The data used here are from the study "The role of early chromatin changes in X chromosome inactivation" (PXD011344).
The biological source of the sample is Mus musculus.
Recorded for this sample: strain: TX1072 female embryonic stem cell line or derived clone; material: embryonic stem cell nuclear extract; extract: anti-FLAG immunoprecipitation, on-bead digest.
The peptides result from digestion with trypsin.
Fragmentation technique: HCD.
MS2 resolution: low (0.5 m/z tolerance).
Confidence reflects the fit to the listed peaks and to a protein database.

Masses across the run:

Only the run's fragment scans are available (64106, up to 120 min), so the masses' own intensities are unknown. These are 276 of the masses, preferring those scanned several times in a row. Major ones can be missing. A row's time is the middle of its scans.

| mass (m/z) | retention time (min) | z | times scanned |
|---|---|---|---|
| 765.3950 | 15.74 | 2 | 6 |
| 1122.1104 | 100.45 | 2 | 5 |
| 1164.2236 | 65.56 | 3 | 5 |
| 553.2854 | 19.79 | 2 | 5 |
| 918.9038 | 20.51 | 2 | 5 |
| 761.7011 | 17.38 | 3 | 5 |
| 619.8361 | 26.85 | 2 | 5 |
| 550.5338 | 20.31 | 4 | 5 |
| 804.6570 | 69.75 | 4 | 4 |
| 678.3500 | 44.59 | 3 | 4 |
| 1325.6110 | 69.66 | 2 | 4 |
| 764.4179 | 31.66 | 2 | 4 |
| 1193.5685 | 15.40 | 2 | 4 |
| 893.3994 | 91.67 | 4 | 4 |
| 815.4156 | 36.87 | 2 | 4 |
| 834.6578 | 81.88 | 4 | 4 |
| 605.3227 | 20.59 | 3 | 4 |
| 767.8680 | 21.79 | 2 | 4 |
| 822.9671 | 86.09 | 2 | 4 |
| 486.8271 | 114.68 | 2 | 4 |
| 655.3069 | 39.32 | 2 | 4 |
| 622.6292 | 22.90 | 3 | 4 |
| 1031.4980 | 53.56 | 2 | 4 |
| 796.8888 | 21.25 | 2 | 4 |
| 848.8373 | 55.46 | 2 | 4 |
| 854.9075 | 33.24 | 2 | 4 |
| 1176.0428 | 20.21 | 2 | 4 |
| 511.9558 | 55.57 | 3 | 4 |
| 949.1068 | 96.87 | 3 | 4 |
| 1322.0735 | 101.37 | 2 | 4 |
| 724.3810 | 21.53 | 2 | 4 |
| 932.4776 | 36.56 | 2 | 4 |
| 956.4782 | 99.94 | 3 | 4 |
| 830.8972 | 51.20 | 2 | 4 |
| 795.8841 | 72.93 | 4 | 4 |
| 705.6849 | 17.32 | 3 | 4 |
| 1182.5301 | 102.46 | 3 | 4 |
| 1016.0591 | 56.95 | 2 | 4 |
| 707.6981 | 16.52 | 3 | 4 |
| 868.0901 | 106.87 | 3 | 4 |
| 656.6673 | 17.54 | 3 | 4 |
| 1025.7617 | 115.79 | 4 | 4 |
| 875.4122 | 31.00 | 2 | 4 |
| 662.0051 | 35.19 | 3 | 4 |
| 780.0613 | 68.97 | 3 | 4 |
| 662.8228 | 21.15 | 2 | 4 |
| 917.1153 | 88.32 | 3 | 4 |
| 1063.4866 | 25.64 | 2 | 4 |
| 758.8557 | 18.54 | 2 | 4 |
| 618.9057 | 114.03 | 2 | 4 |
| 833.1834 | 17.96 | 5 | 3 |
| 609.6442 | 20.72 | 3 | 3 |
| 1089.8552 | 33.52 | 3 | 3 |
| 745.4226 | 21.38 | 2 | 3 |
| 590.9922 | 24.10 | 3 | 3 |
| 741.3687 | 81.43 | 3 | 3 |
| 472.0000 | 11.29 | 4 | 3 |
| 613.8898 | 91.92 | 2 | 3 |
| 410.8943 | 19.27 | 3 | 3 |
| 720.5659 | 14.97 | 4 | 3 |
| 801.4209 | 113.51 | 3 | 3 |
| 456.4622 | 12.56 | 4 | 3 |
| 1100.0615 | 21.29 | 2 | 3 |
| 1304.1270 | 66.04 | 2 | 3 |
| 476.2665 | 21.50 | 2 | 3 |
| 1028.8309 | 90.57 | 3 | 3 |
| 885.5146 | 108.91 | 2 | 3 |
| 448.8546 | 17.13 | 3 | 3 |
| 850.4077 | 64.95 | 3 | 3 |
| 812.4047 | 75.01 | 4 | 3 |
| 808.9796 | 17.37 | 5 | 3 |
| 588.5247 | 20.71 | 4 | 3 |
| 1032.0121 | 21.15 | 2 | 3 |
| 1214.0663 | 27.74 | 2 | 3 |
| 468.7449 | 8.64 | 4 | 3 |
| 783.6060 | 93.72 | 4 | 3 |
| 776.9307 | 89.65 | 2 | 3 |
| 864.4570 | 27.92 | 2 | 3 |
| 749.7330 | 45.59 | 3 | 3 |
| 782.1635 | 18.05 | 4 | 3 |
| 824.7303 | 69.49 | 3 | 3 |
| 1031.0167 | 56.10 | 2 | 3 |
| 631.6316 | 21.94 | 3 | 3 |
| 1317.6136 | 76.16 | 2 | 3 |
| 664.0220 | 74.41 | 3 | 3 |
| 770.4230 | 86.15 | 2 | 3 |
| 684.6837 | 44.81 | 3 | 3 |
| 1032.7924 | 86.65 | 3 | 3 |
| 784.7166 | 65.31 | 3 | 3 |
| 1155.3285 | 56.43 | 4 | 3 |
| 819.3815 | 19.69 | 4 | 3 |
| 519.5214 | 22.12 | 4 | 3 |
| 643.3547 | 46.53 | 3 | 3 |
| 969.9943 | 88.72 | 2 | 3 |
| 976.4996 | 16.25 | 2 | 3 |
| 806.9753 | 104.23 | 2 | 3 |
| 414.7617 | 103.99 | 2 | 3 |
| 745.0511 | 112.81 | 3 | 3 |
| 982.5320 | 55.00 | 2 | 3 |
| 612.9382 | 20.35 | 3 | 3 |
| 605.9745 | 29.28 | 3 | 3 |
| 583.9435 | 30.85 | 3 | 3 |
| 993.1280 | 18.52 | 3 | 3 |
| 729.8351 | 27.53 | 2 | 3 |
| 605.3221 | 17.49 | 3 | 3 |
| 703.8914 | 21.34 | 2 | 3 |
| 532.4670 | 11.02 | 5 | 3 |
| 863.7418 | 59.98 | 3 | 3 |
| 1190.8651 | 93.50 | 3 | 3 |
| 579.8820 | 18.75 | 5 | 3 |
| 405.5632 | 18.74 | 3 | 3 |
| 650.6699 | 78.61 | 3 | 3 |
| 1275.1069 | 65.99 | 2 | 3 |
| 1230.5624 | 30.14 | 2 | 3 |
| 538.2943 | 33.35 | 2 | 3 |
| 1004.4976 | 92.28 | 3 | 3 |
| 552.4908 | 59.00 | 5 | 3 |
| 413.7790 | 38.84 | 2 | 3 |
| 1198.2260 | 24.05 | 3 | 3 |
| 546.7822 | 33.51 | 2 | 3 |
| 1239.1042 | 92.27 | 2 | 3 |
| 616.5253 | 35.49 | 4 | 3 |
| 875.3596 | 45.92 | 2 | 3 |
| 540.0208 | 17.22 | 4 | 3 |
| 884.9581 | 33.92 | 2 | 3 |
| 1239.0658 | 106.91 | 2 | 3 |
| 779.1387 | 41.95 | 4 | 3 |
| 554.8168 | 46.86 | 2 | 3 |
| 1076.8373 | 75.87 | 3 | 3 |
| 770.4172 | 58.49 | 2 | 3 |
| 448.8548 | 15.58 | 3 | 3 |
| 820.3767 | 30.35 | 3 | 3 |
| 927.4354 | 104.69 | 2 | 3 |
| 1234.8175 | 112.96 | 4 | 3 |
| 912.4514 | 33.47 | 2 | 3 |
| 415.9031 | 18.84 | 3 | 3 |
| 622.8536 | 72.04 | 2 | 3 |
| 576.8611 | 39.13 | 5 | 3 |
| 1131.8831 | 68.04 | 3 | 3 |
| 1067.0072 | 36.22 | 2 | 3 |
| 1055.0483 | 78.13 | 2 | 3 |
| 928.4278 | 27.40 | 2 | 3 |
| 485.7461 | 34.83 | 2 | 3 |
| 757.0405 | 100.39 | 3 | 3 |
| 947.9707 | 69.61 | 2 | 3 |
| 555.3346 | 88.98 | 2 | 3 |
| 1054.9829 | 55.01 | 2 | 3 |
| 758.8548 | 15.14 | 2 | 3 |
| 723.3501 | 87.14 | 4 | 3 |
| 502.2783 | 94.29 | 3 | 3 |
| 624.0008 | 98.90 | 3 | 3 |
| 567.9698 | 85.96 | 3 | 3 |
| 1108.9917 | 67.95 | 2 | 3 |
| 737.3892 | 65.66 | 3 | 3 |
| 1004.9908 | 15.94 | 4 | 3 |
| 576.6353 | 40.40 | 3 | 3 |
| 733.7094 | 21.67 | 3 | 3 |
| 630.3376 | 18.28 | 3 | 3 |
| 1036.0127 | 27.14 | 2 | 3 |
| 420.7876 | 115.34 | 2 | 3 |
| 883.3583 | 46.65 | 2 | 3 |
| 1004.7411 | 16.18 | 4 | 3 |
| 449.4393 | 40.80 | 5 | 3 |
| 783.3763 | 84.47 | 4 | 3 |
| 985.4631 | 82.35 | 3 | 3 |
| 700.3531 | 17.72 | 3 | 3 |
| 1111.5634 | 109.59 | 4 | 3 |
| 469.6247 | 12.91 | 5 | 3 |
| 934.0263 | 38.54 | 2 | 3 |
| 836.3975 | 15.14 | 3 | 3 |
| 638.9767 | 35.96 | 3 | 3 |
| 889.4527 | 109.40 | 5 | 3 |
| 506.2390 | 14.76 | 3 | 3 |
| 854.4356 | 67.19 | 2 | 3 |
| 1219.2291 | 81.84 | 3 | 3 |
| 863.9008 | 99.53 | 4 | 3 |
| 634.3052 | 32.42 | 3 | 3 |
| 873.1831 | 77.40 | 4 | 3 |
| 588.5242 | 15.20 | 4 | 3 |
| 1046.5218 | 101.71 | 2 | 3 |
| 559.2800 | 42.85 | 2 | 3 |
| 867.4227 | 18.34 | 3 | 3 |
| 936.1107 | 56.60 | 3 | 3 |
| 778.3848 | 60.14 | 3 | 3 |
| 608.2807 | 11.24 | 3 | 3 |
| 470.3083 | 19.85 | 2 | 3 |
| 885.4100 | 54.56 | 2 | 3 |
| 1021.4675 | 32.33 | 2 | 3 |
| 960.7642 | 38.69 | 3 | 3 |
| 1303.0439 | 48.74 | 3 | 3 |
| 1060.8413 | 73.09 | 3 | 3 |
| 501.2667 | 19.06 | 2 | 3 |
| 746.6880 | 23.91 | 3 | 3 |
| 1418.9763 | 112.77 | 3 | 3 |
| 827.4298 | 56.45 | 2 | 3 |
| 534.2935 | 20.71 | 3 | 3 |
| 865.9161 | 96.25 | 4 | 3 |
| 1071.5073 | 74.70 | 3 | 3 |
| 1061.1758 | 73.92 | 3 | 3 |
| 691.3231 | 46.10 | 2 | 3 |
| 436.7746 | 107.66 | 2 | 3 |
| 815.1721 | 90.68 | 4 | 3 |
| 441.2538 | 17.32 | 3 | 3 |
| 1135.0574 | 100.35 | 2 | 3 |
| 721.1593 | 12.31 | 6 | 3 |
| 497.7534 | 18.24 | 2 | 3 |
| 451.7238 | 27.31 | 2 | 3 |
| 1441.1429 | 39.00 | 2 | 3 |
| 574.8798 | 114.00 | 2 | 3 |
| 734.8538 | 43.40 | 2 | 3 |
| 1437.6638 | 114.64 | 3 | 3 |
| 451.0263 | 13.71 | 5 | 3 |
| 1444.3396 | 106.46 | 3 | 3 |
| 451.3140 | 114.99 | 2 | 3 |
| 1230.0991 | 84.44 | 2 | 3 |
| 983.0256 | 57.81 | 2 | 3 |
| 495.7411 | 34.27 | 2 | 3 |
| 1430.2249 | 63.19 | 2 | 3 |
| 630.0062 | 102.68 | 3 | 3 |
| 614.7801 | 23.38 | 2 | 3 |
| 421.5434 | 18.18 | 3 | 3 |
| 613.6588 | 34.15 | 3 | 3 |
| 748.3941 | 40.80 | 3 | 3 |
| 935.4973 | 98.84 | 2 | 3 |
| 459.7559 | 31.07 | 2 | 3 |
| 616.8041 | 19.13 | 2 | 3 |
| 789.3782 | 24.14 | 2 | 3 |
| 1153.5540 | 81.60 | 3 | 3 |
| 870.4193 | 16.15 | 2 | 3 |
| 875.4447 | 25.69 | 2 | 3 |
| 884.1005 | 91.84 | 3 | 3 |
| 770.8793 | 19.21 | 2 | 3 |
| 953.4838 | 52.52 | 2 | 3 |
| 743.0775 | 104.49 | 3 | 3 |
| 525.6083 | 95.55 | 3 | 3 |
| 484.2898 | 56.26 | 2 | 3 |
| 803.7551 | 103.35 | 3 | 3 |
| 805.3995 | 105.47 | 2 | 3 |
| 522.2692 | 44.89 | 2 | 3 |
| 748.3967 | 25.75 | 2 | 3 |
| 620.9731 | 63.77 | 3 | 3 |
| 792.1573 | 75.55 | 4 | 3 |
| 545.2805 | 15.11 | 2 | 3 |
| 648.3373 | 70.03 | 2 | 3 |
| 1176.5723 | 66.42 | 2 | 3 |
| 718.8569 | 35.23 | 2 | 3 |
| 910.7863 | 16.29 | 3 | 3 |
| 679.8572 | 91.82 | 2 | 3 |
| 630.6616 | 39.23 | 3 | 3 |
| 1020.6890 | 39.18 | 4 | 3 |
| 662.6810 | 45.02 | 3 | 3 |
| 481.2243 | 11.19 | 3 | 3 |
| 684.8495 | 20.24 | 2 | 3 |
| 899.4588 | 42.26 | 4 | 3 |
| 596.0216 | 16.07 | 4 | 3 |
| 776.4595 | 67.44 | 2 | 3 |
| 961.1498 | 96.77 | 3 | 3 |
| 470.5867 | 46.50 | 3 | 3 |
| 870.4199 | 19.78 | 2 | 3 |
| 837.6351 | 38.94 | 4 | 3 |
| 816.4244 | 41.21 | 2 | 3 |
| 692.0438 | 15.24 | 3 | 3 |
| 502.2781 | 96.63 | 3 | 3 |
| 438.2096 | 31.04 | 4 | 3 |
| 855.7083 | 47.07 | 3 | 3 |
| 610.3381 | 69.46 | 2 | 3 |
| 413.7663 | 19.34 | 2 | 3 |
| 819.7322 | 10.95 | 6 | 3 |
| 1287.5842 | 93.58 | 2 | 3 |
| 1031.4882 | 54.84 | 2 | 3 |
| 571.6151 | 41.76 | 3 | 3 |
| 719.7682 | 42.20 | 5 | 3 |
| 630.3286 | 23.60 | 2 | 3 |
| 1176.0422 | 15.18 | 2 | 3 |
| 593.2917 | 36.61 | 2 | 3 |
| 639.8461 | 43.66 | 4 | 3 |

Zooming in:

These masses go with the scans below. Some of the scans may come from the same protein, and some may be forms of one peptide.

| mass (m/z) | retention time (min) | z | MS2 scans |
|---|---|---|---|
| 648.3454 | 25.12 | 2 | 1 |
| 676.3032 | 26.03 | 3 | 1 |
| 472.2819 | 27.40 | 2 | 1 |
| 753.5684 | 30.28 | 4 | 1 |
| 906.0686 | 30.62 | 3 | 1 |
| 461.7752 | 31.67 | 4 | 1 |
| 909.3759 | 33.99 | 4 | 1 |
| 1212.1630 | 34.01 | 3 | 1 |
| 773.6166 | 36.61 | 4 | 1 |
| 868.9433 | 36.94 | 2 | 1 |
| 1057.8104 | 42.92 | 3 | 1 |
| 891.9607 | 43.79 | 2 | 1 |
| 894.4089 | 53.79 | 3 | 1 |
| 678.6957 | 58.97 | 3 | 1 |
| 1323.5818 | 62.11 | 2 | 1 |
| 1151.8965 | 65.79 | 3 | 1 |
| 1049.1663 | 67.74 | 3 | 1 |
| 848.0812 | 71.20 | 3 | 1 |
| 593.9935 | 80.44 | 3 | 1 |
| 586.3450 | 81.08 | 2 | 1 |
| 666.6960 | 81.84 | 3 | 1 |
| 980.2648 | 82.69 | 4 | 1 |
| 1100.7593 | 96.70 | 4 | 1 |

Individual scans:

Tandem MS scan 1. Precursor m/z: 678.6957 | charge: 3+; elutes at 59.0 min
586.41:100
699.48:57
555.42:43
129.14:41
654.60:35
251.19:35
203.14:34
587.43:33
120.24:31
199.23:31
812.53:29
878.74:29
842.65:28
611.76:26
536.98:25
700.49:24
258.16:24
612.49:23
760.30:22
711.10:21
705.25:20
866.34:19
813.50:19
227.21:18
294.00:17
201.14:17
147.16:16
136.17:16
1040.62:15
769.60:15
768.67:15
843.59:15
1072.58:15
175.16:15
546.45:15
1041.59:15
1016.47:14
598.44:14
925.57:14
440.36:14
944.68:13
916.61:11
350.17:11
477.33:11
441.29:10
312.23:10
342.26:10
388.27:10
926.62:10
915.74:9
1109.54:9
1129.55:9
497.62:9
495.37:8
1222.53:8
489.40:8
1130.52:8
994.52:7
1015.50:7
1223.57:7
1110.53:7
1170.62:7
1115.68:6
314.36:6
ID: FMSHSEFKDLILPTIQK 99%
Source protein: Stalled ribosome sensor GCN1 (Gcn1, E9PVA8)
Peak assignments: 586.41: y5, 699.48: y6, 555.42: b9 2+, 129.14: y1-H2O, 251.19: a2, 587.43: y5 13C, 120.24: immonium F, 812.53: y7, 878.74: y15 2+, 611.76: b10 2+, 700.49: y6 13C, 258.16: y2-NH3, 866.34: b7, 813.50: y7 13C, 147.16: y1, 1040.62: y9, 546.45: b9-H2O 2+, 925.57: y8, 944.68: b16 2+, 388.27: y3, 926.62: y8 13C, 1109.54: b9, 497.62: b8 2+, 1222.53: b10, 489.40: y4, 994.52: b8, 1223.57: b10 13C, 1110.53: b9 13C

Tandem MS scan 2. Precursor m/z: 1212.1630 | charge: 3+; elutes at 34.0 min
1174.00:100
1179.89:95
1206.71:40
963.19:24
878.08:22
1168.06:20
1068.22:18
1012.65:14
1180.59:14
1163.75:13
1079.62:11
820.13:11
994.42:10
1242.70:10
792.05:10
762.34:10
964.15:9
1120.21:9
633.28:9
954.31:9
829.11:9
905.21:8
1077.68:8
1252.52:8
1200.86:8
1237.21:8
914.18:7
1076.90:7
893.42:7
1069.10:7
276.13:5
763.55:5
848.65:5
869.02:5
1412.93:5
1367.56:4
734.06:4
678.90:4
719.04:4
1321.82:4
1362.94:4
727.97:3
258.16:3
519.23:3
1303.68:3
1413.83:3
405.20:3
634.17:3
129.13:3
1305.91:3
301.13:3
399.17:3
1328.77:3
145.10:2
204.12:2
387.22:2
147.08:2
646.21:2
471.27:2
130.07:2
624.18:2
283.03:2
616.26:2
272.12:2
ID: SGSS[+79.9663]PKWTHDKYQGDGIVEDDEETMENNEEK 80% or SGS[+79.9663]SPKWTHDKYQGDGIVEDDEETMENNEEK 15%
Source protein: Bcl-2-associated transcription factor 1 (Bclaf1, Q8K019)
Peak assignments (top candidate): 1179.89: p-H3PO4 3+, 963.19: b17 2+, 878.08: b15 2+, 1068.22: b19-H2O 2+, 1012.65: b18 2+, 1163.75: b30 3+ or y20-H2O 2+, 1079.62: y27 3+, 994.42: y8, 792.05: b13 2+, 762.34: y6, 633.28: y5, 954.31: b17-H2O 2+ or b17-NH3 2+, 829.11: b15-H3PO4 2+, 1252.52: y10, 914.18: b17-H3PO4 2+, 1076.90: b19 2+, 276.13: y2, 869.02: b15-H2O 2+, 1367.56: y11, 678.90: b12-H3PO4 2+, 727.97: b12 2+, 258.16: y2-H2O, 519.23: y4, 405.20: y3, 634.17: y5 13C, 129.13: y1-H2O, 301.13: b4-H3PO4, 399.17: b4, 145.10: b2, 204.12: a3, 387.22: y3-H2O, 147.08: y1, 646.21: b11 2+, 624.18: b6

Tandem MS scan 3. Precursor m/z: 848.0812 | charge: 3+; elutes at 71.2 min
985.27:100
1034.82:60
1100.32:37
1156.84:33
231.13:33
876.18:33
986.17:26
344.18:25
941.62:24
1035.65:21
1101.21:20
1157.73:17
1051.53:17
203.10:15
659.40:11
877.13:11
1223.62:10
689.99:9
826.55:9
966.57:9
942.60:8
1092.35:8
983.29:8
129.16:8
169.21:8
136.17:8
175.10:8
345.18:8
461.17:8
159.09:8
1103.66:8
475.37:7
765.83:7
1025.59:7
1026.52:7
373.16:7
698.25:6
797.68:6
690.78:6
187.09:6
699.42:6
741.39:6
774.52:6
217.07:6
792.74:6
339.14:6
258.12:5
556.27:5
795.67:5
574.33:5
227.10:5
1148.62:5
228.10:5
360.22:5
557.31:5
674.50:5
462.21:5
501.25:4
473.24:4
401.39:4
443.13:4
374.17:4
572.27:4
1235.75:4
ID: TELMVSMGYTREEIQDSLVGQR 99%
Source protein: Serine/threonine-protein kinase MARK2 (Mark2, Q05512)
Peak assignments: 985.27: y17 2+, 1034.82: y18 2+, 1100.32: y19 2+, 1156.84: y20 2+, 231.13: b2, 876.18: y15 2+, 344.18: b3, 941.62: y16 2+, 203.10: a2, 659.40: y6, 689.99: y18 3+, 1092.35: b19 2+, 136.17: immonium Y, 175.10: y1, 475.37: b4, 774.52: y7, 556.27: b5-H2O, 574.33: b5, 360.22: y3, 572.27: y5

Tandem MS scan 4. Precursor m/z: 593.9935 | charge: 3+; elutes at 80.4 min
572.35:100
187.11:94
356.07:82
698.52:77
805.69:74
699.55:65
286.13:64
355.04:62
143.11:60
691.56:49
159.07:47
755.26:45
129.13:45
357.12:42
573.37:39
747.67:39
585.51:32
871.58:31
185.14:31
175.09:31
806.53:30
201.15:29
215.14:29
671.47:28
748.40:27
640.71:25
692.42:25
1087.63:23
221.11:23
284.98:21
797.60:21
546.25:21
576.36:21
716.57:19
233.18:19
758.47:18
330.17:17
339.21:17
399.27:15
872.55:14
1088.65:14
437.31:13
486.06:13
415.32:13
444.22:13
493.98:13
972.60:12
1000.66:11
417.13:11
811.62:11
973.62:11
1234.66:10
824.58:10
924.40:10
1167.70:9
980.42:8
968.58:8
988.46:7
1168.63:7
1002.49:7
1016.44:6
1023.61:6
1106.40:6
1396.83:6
ID: DAVLFFSESLVPTARK 99%
Source protein: Stalled ribosome sensor GCN1 (Gcn1, E9PVA8)
Peak assignments: 572.35: y5, 187.11: b2, 286.13: b3, 691.56: y12 2+, 159.07: a2, 129.13: y1-H2O, 573.37: y5 13C, 747.67: y13 2+, 871.58: y8, 671.47: y6, 1087.63: y10, 797.60: y14 2+, 546.25: b5, 399.27: b4, 872.55: y8 13C, 1088.65: y10 13C, 1000.66: y9, 1234.66: y11, 968.58: a9

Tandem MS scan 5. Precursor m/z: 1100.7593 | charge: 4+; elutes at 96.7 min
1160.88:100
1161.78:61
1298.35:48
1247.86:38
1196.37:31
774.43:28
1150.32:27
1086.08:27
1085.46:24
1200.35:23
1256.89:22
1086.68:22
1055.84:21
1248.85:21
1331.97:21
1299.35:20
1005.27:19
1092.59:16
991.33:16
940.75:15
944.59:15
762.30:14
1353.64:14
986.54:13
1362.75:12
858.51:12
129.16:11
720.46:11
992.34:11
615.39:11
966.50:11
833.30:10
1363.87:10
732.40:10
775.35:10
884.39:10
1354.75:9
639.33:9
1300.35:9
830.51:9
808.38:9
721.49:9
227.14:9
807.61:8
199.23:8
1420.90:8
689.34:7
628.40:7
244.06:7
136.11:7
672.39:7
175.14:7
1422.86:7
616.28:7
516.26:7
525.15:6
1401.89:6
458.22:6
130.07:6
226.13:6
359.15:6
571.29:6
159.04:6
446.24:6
ID: LLKEMGWQEDSENDETCAPLTEDEMREFQVISEQLQK picked at isotope +1 85%
Source protein: Vasculin (Gpbp1, Q6NXH3)
Peak assignments: 1160.88: y19 2+, 1298.35: y22 2+, 1247.86: y21 2+, 1196.37: y20 2+ or b21 2+, 774.43: y19 3+, 1005.27: b17 2+ or y16 2+, 940.75: y15 2+, 944.59: y8, 1353.64: y23-H2O 2+, 986.54: b8, 1362.75: y23 2+, 858.51: b7, 129.16: y1-H2O, 615.39: b5, 732.40: y6, 830.51: a7, 227.14: b2, 199.23: a2, 628.40: y5-NH3, 672.39: b6, 516.26: y4, 159.04: immonium W

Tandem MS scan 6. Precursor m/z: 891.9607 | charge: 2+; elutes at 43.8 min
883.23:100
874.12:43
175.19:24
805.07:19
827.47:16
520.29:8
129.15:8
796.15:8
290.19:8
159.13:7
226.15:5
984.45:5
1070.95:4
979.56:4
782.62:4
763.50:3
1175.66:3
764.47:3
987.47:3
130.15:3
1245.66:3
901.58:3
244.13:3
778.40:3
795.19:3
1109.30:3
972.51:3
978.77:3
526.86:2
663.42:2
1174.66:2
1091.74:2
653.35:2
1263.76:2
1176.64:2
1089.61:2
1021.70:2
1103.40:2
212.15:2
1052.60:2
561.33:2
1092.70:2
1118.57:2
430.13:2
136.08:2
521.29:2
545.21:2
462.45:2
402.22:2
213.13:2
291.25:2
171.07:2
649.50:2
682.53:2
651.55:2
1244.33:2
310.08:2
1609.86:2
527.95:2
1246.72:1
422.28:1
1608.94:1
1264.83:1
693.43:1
ID: RFTDEESRVFLLDR 99%
Source protein: Bcl-2-associated transcription factor 1 (Bclaf1, Q8K019)
Peak assignments: 883.23: p-H2O 2+, 175.19: y1, 805.07: b13 2+ or y13-H2O 2+, 520.29: b4, 129.15: a1, 796.15: b13-H2O 2+, 290.19: y2, 987.47: y8-H2O, 1245.66: y10-H2O, 901.58: y7-NH3, 778.40: b6, 663.42: y5, 1263.76: y10, 1021.70: b8, 521.29: b4 13C, 1264.83: y10 13C

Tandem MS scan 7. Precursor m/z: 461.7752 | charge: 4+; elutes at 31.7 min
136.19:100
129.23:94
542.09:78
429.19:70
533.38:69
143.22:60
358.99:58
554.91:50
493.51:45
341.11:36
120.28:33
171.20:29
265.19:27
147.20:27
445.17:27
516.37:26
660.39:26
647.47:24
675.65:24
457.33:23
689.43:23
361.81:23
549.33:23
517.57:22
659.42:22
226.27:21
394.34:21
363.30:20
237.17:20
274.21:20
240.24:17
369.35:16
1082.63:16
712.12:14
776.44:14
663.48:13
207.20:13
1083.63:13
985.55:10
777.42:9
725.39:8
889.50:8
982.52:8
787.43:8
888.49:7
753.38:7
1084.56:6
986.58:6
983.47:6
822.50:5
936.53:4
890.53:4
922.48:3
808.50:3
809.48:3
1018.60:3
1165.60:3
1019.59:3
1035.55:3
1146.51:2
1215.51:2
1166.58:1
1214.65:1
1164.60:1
ID: GLVPKPAVPPTKPTQWK 99%
Source protein: Vasculin (Gpbp1, Q6NXH3)
Peak assignments: 129.23: y1-H2O, 542.09: y9 2+, 143.22: a2, 493.51: y8 2+, 171.20: b2, 147.20: y1, 675.65: y12 2+, 457.33: p-H2O 4+, 361.81: y9 3+, 659.42: y5, 394.34: y6 2+, 1082.63: y9, 663.48: b7, 1083.63: y9 13C, 985.55: y8, 787.43: y6, 888.49: y7, 986.58: y8 13C

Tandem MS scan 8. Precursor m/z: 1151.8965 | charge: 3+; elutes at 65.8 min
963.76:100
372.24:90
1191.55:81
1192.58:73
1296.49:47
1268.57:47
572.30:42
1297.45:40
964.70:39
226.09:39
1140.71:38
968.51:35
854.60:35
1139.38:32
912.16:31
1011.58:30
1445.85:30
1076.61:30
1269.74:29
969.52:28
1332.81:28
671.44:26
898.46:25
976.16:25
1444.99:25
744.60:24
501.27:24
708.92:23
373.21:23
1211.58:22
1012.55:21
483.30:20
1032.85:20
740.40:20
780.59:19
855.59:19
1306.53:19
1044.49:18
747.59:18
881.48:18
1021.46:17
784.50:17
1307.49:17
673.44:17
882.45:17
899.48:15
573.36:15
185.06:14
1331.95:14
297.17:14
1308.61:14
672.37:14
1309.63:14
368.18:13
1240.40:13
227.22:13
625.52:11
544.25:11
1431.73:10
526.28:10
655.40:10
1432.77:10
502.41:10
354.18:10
ID: TTQENGHISPENQGVDITTYQELNLVAEPQK 99%
Source protein: Condensin complex subunit 2 (Ncaph, Q8C156)
Peak assignments: 372.24: y3, 1268.57: y11, 572.30: y5, 1140.71: y10, 968.51: b9, 854.60: b16 2+, 1011.58: y9, 1269.74: y11 13C, 671.44: y6, 898.46: y8, 501.27: y4, 373.21: y3 13C, 1012.55: y9 13C, 483.30: y4-H2O, 740.40: a7, 747.59: b14 2+, 881.48: b8 or y8-NH3, 784.50: y7, 899.48: y8 13C, 573.36: y5 13C, 185.06: b2-H2O, 672.37: y6 13C, 1431.73: y12, 1432.77: y12 13C, 502.41: y4 13C, 354.18: y3-H2O

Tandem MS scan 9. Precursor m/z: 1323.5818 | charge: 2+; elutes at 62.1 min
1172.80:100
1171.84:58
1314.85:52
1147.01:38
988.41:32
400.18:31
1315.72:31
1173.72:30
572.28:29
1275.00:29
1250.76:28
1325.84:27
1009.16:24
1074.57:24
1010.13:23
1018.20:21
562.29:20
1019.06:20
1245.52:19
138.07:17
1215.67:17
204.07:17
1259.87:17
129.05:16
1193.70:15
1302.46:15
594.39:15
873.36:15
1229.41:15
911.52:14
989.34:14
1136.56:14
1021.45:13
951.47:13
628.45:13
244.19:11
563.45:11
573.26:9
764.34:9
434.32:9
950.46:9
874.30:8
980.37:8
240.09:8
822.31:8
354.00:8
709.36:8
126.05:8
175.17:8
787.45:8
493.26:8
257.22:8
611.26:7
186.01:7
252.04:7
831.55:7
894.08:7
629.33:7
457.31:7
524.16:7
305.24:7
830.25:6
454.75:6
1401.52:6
ID: GRADGDWDDQEVLDYFSDKESAK 99%
Source protein: Bcl-2-associated transcription factor 1 (Bclaf1, Q8K019)
Peak assignments: 1172.80: y20-H2O 2+, 1171.84: b20 2+, 1314.85: p-H2O 2+, 988.41: b9, 400.18: b4, 572.28: b6, 1250.76: b22 2+, 1074.57: y9, 562.29: y5, 1245.52: b11, 129.05: y1-H2O, 873.36: b8, 911.52: y8, 989.34: b9 13C, 573.26: b6 13C, 764.34: y7, 434.32: y4, 874.30: b8 13C, 257.22: a3, 457.31: b5, 305.24: y3, 830.25: y14 2+

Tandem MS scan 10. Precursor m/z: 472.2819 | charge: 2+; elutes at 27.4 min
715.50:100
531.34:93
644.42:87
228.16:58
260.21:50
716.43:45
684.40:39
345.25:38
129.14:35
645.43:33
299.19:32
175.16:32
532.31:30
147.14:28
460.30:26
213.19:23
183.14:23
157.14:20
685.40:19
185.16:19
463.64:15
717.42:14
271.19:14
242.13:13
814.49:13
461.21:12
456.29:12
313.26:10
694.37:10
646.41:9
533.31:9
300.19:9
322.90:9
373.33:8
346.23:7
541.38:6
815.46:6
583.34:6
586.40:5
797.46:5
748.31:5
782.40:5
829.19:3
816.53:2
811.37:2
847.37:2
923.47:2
ID: QVAEKQLK 99%
Source protein: a variant or close relative of Dystonin (Dst, Q91ZU6)
Peak assignments: 228.16: b2, 260.21: y2, 716.43: y6, 684.40: b6, 129.14: y1-H2O, 645.43: y5, 299.19: b3, 147.14: y1, 685.40: b6 13C, 717.42: y6 13C, 271.19: a3, 242.13: y2-H2O, 646.41: y5 13C

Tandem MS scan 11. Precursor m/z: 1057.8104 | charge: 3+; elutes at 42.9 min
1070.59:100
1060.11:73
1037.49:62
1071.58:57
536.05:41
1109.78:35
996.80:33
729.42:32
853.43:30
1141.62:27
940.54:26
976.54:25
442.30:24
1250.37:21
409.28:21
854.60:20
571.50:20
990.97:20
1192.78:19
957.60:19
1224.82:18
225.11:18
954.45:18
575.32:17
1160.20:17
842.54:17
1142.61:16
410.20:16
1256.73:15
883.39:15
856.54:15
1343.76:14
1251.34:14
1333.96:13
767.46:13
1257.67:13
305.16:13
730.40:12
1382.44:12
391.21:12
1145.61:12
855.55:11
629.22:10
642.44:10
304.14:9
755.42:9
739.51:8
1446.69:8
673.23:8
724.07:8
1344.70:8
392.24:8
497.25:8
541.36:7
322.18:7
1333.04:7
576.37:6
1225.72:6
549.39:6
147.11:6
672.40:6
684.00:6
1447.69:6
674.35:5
ID: SPHSPS[+79.9663]PIATPPSQSSSCSDAPMLSTVHSAK 90% or SPHS[+79.9663]PSPIATPPSQSSSCSDAPMLSTVHSAK 5%
Source protein: Bcl-2-associated transcription factor 1 (Bclaf1, Q8K019)
Peak assignments (top candidate): 1070.59: y10, 1037.49: b10-H2O, 1071.58: y10 13C, 536.05: y10 2+, 1109.78: y22 2+, 996.80: y29 3+, 729.42: y7, 1141.62: y11, 442.30: y4, 1250.37: y25 2+, 409.28: b4, 571.50: y11 2+, 1192.78: y24-H2O 2+, 957.60: b10-H3PO4, 954.45: b9, 575.32: b6-H3PO4, 842.54: y8, 1142.61: y11 13C, 1256.73: y12 or b25-H2O 2+, 883.39: b8, 856.54: b9-H3PO4, 1343.76: y13, 1333.96: y26 2+, 767.46: y15 2+ or b15-H2O 2+, 305.16: y3, 730.40: y7 13C, 1382.44: y27 2+, 391.21: b4-H2O, 642.44: y6, 304.14: b3-H2O, 1446.69: y14, 673.23: b6, 1344.70: y13 13C, 541.36: y5, 322.18: b3, 1333.04: y27-H3PO4 2+, 147.11: y1, 684.00: b14-H3PO4 2+

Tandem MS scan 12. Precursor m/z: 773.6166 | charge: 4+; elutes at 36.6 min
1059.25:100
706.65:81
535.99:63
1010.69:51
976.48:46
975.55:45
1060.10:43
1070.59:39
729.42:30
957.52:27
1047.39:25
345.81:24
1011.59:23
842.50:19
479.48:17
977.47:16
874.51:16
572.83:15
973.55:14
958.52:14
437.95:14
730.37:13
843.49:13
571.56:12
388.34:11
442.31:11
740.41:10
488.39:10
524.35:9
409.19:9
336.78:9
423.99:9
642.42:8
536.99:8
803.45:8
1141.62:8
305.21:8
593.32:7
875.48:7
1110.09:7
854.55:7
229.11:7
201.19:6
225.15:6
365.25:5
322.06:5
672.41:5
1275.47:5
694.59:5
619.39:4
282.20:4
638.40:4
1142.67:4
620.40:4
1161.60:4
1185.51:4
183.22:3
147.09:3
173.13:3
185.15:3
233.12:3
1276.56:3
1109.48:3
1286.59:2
Relative to scan 11, the neutral mass is about 79.97 Da lighter. Recurring here: that scan's y6, y7, y8, y10, y10 2+, y11, y11 2+ and y22 2+. Shifted by that mass: scan 11's b6 to 593.32, b8 to 803.45, b9 to 874.51.
ID: SPHSPSPIATPPSQSSSCSDAPMLSTVHSAK 99%
Source protein: Bcl-2-associated transcription factor 1 (Bclaf1, Q8K019)
Peak assignments: 1059.25: y21 2+, 706.65: y21 3+, 535.99: y10 2+, 1010.69: y20 2+, 975.55: b10, 1070.59: y10, 729.42: y7, 957.52: b10-H2O, 345.81: b7 2+, 842.50: y8, 874.51: b9, 973.55: y9, 958.52: b10-H2O 13C, 437.95: b9 2+, 730.37: y7 13C, 843.49: y8 13C, 571.56: y11 2+, 442.31: y4, 740.41: y22 3+, 488.39: b10 2+, 524.35: y5-NH3, 409.19: b4, 642.42: y6, 803.45: b8, 1141.62: y11, 305.21: y3, 593.32: b6, 875.48: b9 13C, 854.55: y17 2+, 201.19: y2-NH3, 365.25: y7 2+, 1142.67: y11 13C, 147.09: y1, 185.15: b2, 1109.48: y22 2+

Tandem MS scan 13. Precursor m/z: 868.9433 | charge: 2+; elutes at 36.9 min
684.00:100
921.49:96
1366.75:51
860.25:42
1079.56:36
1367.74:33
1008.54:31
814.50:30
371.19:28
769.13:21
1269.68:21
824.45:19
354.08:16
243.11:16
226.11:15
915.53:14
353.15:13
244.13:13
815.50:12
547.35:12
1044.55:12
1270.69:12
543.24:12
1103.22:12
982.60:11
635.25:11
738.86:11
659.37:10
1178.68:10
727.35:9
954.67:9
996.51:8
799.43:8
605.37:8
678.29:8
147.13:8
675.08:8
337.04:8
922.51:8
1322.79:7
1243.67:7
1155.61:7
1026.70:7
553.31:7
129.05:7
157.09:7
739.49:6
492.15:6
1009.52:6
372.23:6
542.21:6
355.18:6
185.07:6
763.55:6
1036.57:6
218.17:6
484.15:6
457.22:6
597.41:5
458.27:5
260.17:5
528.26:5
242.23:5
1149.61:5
ID: QNQPPQETPGISELAK 98%
Source protein: Dystonin (Dst, Q91ZU6)
Peak assignments: 684.00: y13 2+, 1366.75: y13, 860.25: p-H2O 2+, 1367.74: y13 13C, 814.50: y8, 371.19: b3, 1269.68: y12, 354.08: b3-NH3, 243.11: b2, 226.11: b2-NH3, 915.53: y9, 353.15: b3-H2O, 815.50: y8 13C, 547.35: y5, 1044.55: y10, 1270.69: y12 13C, 635.25: y12 2+, 738.86: y14-H2O 2+, 147.13: y1, 1155.61: y11-NH3, 1026.70: y10-H2O, 129.05: y1-H2O, 372.23: b3 13C, 218.17: y2

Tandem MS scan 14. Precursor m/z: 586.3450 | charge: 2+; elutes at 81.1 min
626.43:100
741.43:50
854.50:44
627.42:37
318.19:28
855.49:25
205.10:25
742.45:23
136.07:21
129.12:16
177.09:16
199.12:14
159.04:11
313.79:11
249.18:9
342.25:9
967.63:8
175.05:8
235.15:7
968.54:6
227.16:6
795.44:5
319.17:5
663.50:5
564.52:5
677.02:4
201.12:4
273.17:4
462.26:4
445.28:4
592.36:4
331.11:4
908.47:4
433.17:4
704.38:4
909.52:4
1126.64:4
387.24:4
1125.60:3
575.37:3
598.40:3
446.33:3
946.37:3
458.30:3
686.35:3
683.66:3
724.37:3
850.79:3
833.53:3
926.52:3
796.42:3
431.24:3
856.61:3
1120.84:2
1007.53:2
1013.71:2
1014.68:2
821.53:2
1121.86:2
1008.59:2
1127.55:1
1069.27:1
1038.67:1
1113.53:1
ID: unknown

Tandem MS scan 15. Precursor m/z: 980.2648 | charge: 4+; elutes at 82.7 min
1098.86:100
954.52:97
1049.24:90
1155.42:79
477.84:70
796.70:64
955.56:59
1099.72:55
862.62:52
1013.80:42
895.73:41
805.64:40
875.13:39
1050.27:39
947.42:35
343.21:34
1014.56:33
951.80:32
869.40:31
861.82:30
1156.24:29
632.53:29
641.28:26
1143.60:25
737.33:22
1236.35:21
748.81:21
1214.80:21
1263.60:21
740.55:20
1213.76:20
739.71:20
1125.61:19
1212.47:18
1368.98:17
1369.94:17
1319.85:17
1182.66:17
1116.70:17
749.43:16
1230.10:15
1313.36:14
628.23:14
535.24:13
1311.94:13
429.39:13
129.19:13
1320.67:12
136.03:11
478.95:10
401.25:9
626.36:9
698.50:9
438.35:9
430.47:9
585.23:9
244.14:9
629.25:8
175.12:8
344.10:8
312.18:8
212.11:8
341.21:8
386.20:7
ID: KDVPPSINTTNIDTLLVATDQTERIVEPPENIQEK 99%
Source protein: CCR4-NOT transcription complex subunit 1 (Cnot1, Q6ZQ08)
Peak assignments: 1098.86: y19 2+, 954.52: y8, 1049.24: y18 2+, 1155.42: y20 2+, 477.84: y8 2+, 955.56: y8 13C, 1013.80: y17 2+, 805.64: b15 2+, 875.13: b24 3+, 947.42: b18 2+, 343.21: b3, 641.28: b12 2+, 737.33: b7, 748.81: b14 2+, 1263.60: b12-NH3, 1368.98: b25 2+, 1319.85: y23 2+, 1182.66: y10, 429.39: y7 2+, 129.19: y1-H2O, 698.50: b13 2+, 244.14: b2, 386.20: y3-H2O

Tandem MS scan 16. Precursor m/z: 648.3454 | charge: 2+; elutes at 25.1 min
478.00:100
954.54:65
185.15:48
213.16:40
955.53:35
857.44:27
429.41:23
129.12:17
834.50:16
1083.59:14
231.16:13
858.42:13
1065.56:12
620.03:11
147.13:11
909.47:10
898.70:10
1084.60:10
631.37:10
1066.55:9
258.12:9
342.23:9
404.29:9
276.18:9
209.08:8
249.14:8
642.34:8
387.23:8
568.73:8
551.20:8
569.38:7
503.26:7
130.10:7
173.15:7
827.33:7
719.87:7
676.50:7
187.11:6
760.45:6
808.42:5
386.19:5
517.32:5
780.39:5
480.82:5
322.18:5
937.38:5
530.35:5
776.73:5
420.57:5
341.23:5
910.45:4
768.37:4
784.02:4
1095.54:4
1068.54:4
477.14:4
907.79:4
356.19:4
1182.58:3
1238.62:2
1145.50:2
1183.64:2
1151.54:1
Compared with scan 15, the neutral mass is about 2622.35 Da lighter. The peaks in common include scan 15's y7 2+, y8, y8 2+ and y10.
ID: IVEPPENIQEK 99%
Source protein: CCR4-NOT transcription complex subunit 1 (Cnot1, Q6ZQ08)
Peak assignments: 478.00: y8 2+, 954.54: y8, 185.15: a2, 213.16: b2, 955.53: y8 13C, 857.44: y7, 429.41: y7 2+, 129.12: y1-H2O, 1083.59: y9, 858.42: y7 13C, 1065.56: y9-H2O, 147.13: y1, 1084.60: y9 13C, 631.37: y5, 258.12: y2-H2O, 342.23: b3, 404.29: y3, 276.18: y2, 387.23: y3-NH3, 760.45: y6, 386.19: y3-H2O, 517.32: y4, 1182.58: y10, 1183.64: y10 13C

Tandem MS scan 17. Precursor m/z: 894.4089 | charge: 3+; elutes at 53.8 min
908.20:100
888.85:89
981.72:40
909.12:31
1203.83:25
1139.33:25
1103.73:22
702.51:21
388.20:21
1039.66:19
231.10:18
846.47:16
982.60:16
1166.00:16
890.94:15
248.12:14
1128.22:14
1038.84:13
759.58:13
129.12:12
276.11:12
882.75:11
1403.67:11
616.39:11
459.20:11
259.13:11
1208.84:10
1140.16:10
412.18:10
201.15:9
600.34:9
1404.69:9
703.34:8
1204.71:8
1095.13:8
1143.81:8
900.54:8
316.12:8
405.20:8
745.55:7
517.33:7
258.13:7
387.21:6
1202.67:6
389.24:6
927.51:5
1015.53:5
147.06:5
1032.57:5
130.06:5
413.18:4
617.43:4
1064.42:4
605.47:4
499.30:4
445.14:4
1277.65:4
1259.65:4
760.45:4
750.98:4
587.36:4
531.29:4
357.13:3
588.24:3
ID: QFEAEDFPSLNPEYEREPNQNK 99%
Source protein: Vasculin (Gpbp1, Q6NXH3)
Peak assignments: 908.20: y15 2+, 888.85: p-H2O 3+, 981.72: y16 2+, 1203.83: y20 2+, 1139.33: y19 2+, 1103.73: y18 2+, 702.51: y11 2+, 388.20: b3-NH3, 248.12: a2, 1038.84: y17 2+, 759.58: y12 2+, 129.12: y1-H2O, 276.11: b2, 1403.67: y11, 459.20: b4-NH3, 259.13: b2-NH3, 600.34: y5, 1404.69: y11 13C, 405.20: b3, 258.13: b2-H2O, 387.21: b3-H2O, 147.06: y1, 1032.57: b17-H2O 2+, 587.36: b5-H2O

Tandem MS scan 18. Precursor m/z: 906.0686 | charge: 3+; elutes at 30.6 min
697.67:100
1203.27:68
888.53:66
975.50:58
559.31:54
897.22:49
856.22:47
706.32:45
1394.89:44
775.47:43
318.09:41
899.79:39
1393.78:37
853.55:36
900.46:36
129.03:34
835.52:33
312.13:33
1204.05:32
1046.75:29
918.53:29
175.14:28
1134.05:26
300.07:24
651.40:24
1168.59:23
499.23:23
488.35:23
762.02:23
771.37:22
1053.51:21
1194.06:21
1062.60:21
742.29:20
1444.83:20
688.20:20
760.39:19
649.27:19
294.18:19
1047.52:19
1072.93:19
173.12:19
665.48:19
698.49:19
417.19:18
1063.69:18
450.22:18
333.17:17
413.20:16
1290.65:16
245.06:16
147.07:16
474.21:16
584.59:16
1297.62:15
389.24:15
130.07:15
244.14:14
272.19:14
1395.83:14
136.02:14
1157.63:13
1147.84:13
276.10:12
ID: SSHPELTTEADEEDEASLSTHMATK 99%
Source protein: Dystonin (Dst, Q91ZU6)
Peak assignments: 1203.27: y22 2+, 888.53: y8, 975.50: y9, 775.47: y7, 853.55: b8, 900.46: p-H2O 3+, 835.52: b8-H2O or b15 2+, 312.13: b3, 175.14: b2, 1134.05: b21 2+, 651.40: b6, 1168.59: b11, 488.35: y9 2+, 771.37: b14 2+, 1053.51: b10, 1194.06: y22-H2O 2+, 649.27: b12 2+, 294.18: b3-H2O or y5 2+, 450.22: y4, 1290.65: y12, 147.07: y1 or a2, 474.21: y13 3+, 1297.62: b12, 1157.63: y11-H2O

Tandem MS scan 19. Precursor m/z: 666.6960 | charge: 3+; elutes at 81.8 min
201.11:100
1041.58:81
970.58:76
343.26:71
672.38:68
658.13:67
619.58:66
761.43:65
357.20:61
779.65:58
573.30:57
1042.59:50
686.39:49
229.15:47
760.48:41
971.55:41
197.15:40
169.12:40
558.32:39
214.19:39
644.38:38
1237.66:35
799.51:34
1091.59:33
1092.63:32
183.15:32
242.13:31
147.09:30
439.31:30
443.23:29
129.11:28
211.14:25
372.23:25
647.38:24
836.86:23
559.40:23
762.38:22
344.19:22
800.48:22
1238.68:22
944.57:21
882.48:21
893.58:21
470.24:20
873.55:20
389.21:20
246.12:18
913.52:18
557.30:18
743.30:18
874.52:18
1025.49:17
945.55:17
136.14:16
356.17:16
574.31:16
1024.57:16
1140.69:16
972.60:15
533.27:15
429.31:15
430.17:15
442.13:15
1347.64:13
ID: DLQLSGFPVAGNLQSQPVK 99%
Source protein: Vasculin (Gpbp1, Q6NXH3)
Peak assignments: 201.11: a2, 1041.58: y10, 970.58: y9, 343.26: y3, 619.58: y12 2+, 761.43: b7, 357.20: b3, 1042.59: y10 13C, 686.39: y6, 229.15: b2, 971.55: y9 13C, 558.32: y5, 1237.66: y12, 799.51: y7, 147.09: y1, 129.11: y1-H2O, 211.14: b2-H2O, 762.38: b7 13C, 800.48: y7 13C, 1238.68: y12 13C, 470.24: b4, 246.12: y2, 913.52: y8, 557.30: b5, 743.30: b7-H2O, 1024.57: y10-NH3, 1140.69: y11

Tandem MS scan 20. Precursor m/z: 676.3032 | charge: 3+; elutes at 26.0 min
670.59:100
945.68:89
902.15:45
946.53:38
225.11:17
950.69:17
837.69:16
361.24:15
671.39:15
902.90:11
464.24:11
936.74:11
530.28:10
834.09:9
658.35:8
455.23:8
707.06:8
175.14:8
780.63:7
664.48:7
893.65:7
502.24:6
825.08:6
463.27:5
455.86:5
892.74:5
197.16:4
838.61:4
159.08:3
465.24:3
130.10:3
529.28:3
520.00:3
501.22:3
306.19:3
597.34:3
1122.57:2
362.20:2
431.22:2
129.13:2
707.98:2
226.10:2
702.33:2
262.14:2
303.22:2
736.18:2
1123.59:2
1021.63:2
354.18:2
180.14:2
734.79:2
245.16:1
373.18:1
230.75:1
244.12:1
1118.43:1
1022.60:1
ID: HSENFSWTENRYDVSR 99%
Source protein: Vasculin (Gpbp1, Q6NXH3)
Peak assignments: 670.59: p-H2O 3+, 945.68: y15 2+, 902.15: y14 2+, 225.11: b2, 837.69: y13 2+, 361.24: y3, 936.74: y15-H2O 2+ or y15-NH3 2+, 834.09: b13 2+, 455.23: y7 2+, 707.06: y11 2+, 175.14: y1, 780.63: y12 2+, 825.08: b13-H2O 2+, 197.16: a2, 159.08: immonium W, 520.00: y8 2+, 597.34: b5-H2O, 1122.57: y9-NH3, 362.20: y3 13C, 702.33: b6, 1123.59: y9-NH3 13C, 354.18: b3, 1118.43: b9

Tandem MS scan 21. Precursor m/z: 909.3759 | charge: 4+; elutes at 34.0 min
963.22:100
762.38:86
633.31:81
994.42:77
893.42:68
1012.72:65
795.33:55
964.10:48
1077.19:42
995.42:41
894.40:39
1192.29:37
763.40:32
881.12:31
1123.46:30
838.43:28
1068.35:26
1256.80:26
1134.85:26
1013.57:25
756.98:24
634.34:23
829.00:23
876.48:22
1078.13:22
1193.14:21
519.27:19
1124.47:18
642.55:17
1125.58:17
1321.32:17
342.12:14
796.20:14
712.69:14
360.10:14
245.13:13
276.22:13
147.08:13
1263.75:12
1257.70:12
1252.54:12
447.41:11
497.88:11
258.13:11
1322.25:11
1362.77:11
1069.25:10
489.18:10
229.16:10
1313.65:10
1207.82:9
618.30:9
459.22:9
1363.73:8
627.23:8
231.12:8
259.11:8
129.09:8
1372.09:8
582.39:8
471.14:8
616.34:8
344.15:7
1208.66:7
ID: SGSS[+79.9663]PKWTHDKYQGDGIVEDDEETMENNEEK 55% or S[+79.9663]GSSPKWTHDKYQGDGIVEDDEETMENNEEK 20% or SGS[+79.9663]SPKWTHDKYQGDGIVEDDEETMENNEEK 10% or SGSSPKWTHDKY[+79.9663]QGDGIVEDDEETMENNEEK 5%
Source protein: Bcl-2-associated transcription factor 1 (Bclaf1, Q8K019)
Peak assignments (top candidate): 963.22: b17 2+, 762.38: y6, 633.31: y5, 994.42: y8, 893.42: y7, 1012.72: b18 2+, 795.33: b21 3+, 1077.19: b19 2+, 995.42: y8 13C, 894.40: y7 13C, 1192.29: b21 2+, 763.40: y6 13C, 881.12: b23 3+, 1123.46: y9, 1256.80: b22 2+, 1134.85: b20 2+, 756.98: b20 3+, 634.34: y5 13C, 829.00: b15-H3PO4 2+, 519.27: y4, 1124.47: y9 13C, 642.55: b17 3+, 1321.32: b23 2+, 276.22: y2, 147.08: y1, 1252.54: y10, 447.41: y7 2+ or b8-H2O 2+, 497.88: y8 2+, 258.13: y2-H2O, 1362.77: y23 2+ or b24-H2O 2+, 1207.82: b22-H3PO4 2+, 129.09: y1-H2O, 582.39: b10 2+, 616.34: y5-NH3

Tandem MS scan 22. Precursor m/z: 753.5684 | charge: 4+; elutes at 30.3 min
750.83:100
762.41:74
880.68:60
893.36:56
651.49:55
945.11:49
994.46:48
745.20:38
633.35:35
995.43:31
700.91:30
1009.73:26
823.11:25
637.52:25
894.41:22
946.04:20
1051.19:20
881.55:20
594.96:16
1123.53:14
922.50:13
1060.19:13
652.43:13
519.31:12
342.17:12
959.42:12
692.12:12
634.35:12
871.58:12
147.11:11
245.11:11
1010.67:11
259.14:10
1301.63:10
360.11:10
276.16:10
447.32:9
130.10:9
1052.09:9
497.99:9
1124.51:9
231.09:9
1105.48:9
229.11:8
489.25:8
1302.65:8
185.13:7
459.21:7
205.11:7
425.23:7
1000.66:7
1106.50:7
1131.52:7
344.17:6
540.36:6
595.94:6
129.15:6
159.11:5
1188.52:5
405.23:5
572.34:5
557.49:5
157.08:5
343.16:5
ID: WTHDKYQGDGIVEDDEETMENNEEK 99%
Source protein: Bcl-2-associated transcription factor 1 (Bclaf1, Q8K019)
Peak assignments: 750.83: b19 3+, 762.41: y6, 880.68: b15 2+, 893.36: y7, 651.49: b11 2+, 945.11: b16 2+, 994.46: y8, 633.35: y5, 995.43: y8 13C, 700.91: b12 2+, 1009.73: b17 2+, 823.11: b14 2+, 894.41: y7 13C, 1051.19: b18-H2O 2+, 594.96: b10 2+, 1123.53: y9, 1060.19: b18 2+, 519.31: y4, 959.42: b7, 692.12: b12-H2O 2+, 634.35: y5 13C, 871.58: b15-H2O 2+, 147.11: y1, 259.14: y2-NH3, 1301.63: b11, 276.16: y2, 447.32: y7 2+, 130.10: y1-NH3, 497.99: y8 2+, 1124.51: y9 13C, 1105.48: y9-H2O, 1302.65: b11 13C, 425.23: b3, 1000.66: b17-H2O 2+, 1131.52: b9, 540.36: b4, 129.15: y1-H2O, 1188.52: b10, 405.23: y3

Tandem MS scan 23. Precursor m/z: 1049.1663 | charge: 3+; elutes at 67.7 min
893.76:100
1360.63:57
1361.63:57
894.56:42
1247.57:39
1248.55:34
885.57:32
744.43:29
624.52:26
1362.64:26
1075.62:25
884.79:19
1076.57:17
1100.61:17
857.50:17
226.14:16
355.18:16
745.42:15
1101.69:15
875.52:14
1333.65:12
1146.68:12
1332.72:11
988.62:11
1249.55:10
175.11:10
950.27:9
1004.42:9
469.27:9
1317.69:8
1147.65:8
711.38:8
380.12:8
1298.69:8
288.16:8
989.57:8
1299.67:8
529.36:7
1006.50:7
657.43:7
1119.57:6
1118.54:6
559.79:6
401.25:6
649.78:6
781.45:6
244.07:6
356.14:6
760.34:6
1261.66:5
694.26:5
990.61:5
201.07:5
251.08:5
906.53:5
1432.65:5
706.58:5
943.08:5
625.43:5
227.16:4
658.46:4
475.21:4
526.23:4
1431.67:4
ID: DINRNFDENEIPQENGNASMISQQIIR 99%
Source protein: Vasculin (Gpbp1, Q6NXH3)
Peak assignments: 893.76: y16 2+, 1360.63: b11, 1361.63: b11 13C, 1247.57: b10, 1248.55: b10 13C, 744.43: y6, 624.52: b10 2+, 1075.62: y9, 1076.57: y9 13C, 857.50: y7, 745.42: y6 13C, 875.52: b7, 1146.68: y10, 1332.72: a11, 988.62: y8, 175.11: y1, 950.27: y17 2+, 1004.42: b8, 1317.69: y12, 1147.65: y10 13C, 288.16: y2, 989.57: y8 13C, 529.36: y4, 657.43: y5, 1118.54: b9, 559.79: b9 2+, 401.25: y3, 760.34: b6, 1431.67: y13

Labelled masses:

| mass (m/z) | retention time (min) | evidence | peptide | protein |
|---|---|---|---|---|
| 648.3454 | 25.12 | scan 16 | IVEPPENIQEK | Cnot1 |
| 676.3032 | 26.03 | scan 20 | HSENFSWTENRYDVSR | Gpbp1 |
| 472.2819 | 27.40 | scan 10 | QVAEKQLK | a variant or close relative of Dst |
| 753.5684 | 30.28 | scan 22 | WTHDKYQGDGIVEDDEETMENNEEK | Bclaf1 |
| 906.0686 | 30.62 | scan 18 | SSHPELTTEADEEDEASLSTHMATK | Dst |
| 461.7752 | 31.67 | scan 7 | GLVPKPAVPPTKPTQWK | Gpbp1 |
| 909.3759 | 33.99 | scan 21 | SGSS[+79.9663]PKWTHDKYQGDGIVEDDEETMENNEEK (site uncertain) | Bclaf1 |
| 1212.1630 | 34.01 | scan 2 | SGSS[+79.9663]PKWTHDKYQGDGIVEDDEETMENNEEK (site uncertain) | Bclaf1 |
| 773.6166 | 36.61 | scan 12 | SPHSPSPIATPPSQSSSCSDAPMLSTVHSAK | Bclaf1 |
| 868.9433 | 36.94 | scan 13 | QNQPPQETPGISELAK | Dst |
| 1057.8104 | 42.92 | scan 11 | SPHSPS[+79.9663]PIATPPSQSSSCSDAPMLSTVHSAK (site uncertain) | Bclaf1 |
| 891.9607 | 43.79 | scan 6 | RFTDEESRVFLLDR | Bclaf1 |
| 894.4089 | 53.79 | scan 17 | QFEAEDFPSLNPEYEREPNQNK | Gpbp1 |
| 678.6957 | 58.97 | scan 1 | FMSHSEFKDLILPTIQK | Gcn1 |
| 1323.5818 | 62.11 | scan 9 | GRADGDWDDQEVLDYFSDKESAK | Bclaf1 |
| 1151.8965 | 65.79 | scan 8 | TTQENGHISPENQGVDITTYQELNLVAEPQK | Ncaph |
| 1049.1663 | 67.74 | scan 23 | DINRNFDENEIPQENGNASMISQQIIR | Gpbp1 |
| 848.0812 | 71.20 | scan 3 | TELMVSMGYTREEIQDSLVGQR | Mark2 |
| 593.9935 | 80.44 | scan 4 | DAVLFFSESLVPTARK | Gcn1 |
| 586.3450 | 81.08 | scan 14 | unassigned | - |
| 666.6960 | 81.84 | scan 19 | DLQLSGFPVAGNLQSQPVK | Gpbp1 |
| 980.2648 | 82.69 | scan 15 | KDVPPSINTTNIDTLLVATDQTERIVEPPENIQEK | Cnot1 |
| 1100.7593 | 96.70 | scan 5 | LLKEMGWQEDSENDETCAPLTEDEMREFQVISEQLQK picked at isotope +1 | Gpbp1 |

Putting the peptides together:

- Scans 1 and 4: 2 peptides of Stalled ribosome sensor GCN1 (Gcn1, E9PVA8). These scans cover residues 252-268 and 1997-2012 of its 2671 residues.
- Scans 2, 6, 9, 11, 12, 21 and 22: 5 peptides of Bcl-2-associated transcription factor 1 (Bclaf1, Q8K019). These scans cover residues 224-254, 337-350, 367-389 and 880-910 of its 919 residues.
- Scans 5, 7, 17, 19, 20 and 23: 6 peptides of Vasculin (Gpbp1, Q6NXH3). These scans cover residues 29-44, 131-152, 182-200, 210-226, 342-368 and 388-424 of its 473 residues.
- Scans 10, 13 and 18: 3 peptides of Dystonin (Dst, Q91ZU6) or of its close relatives.
- Scans 15 and 16: 2 peptides of CCR4-NOT transcription complex subunit 1 (Cnot1, Q6ZQ08). These scans cover residues 1063-1097 of its 2375 residues.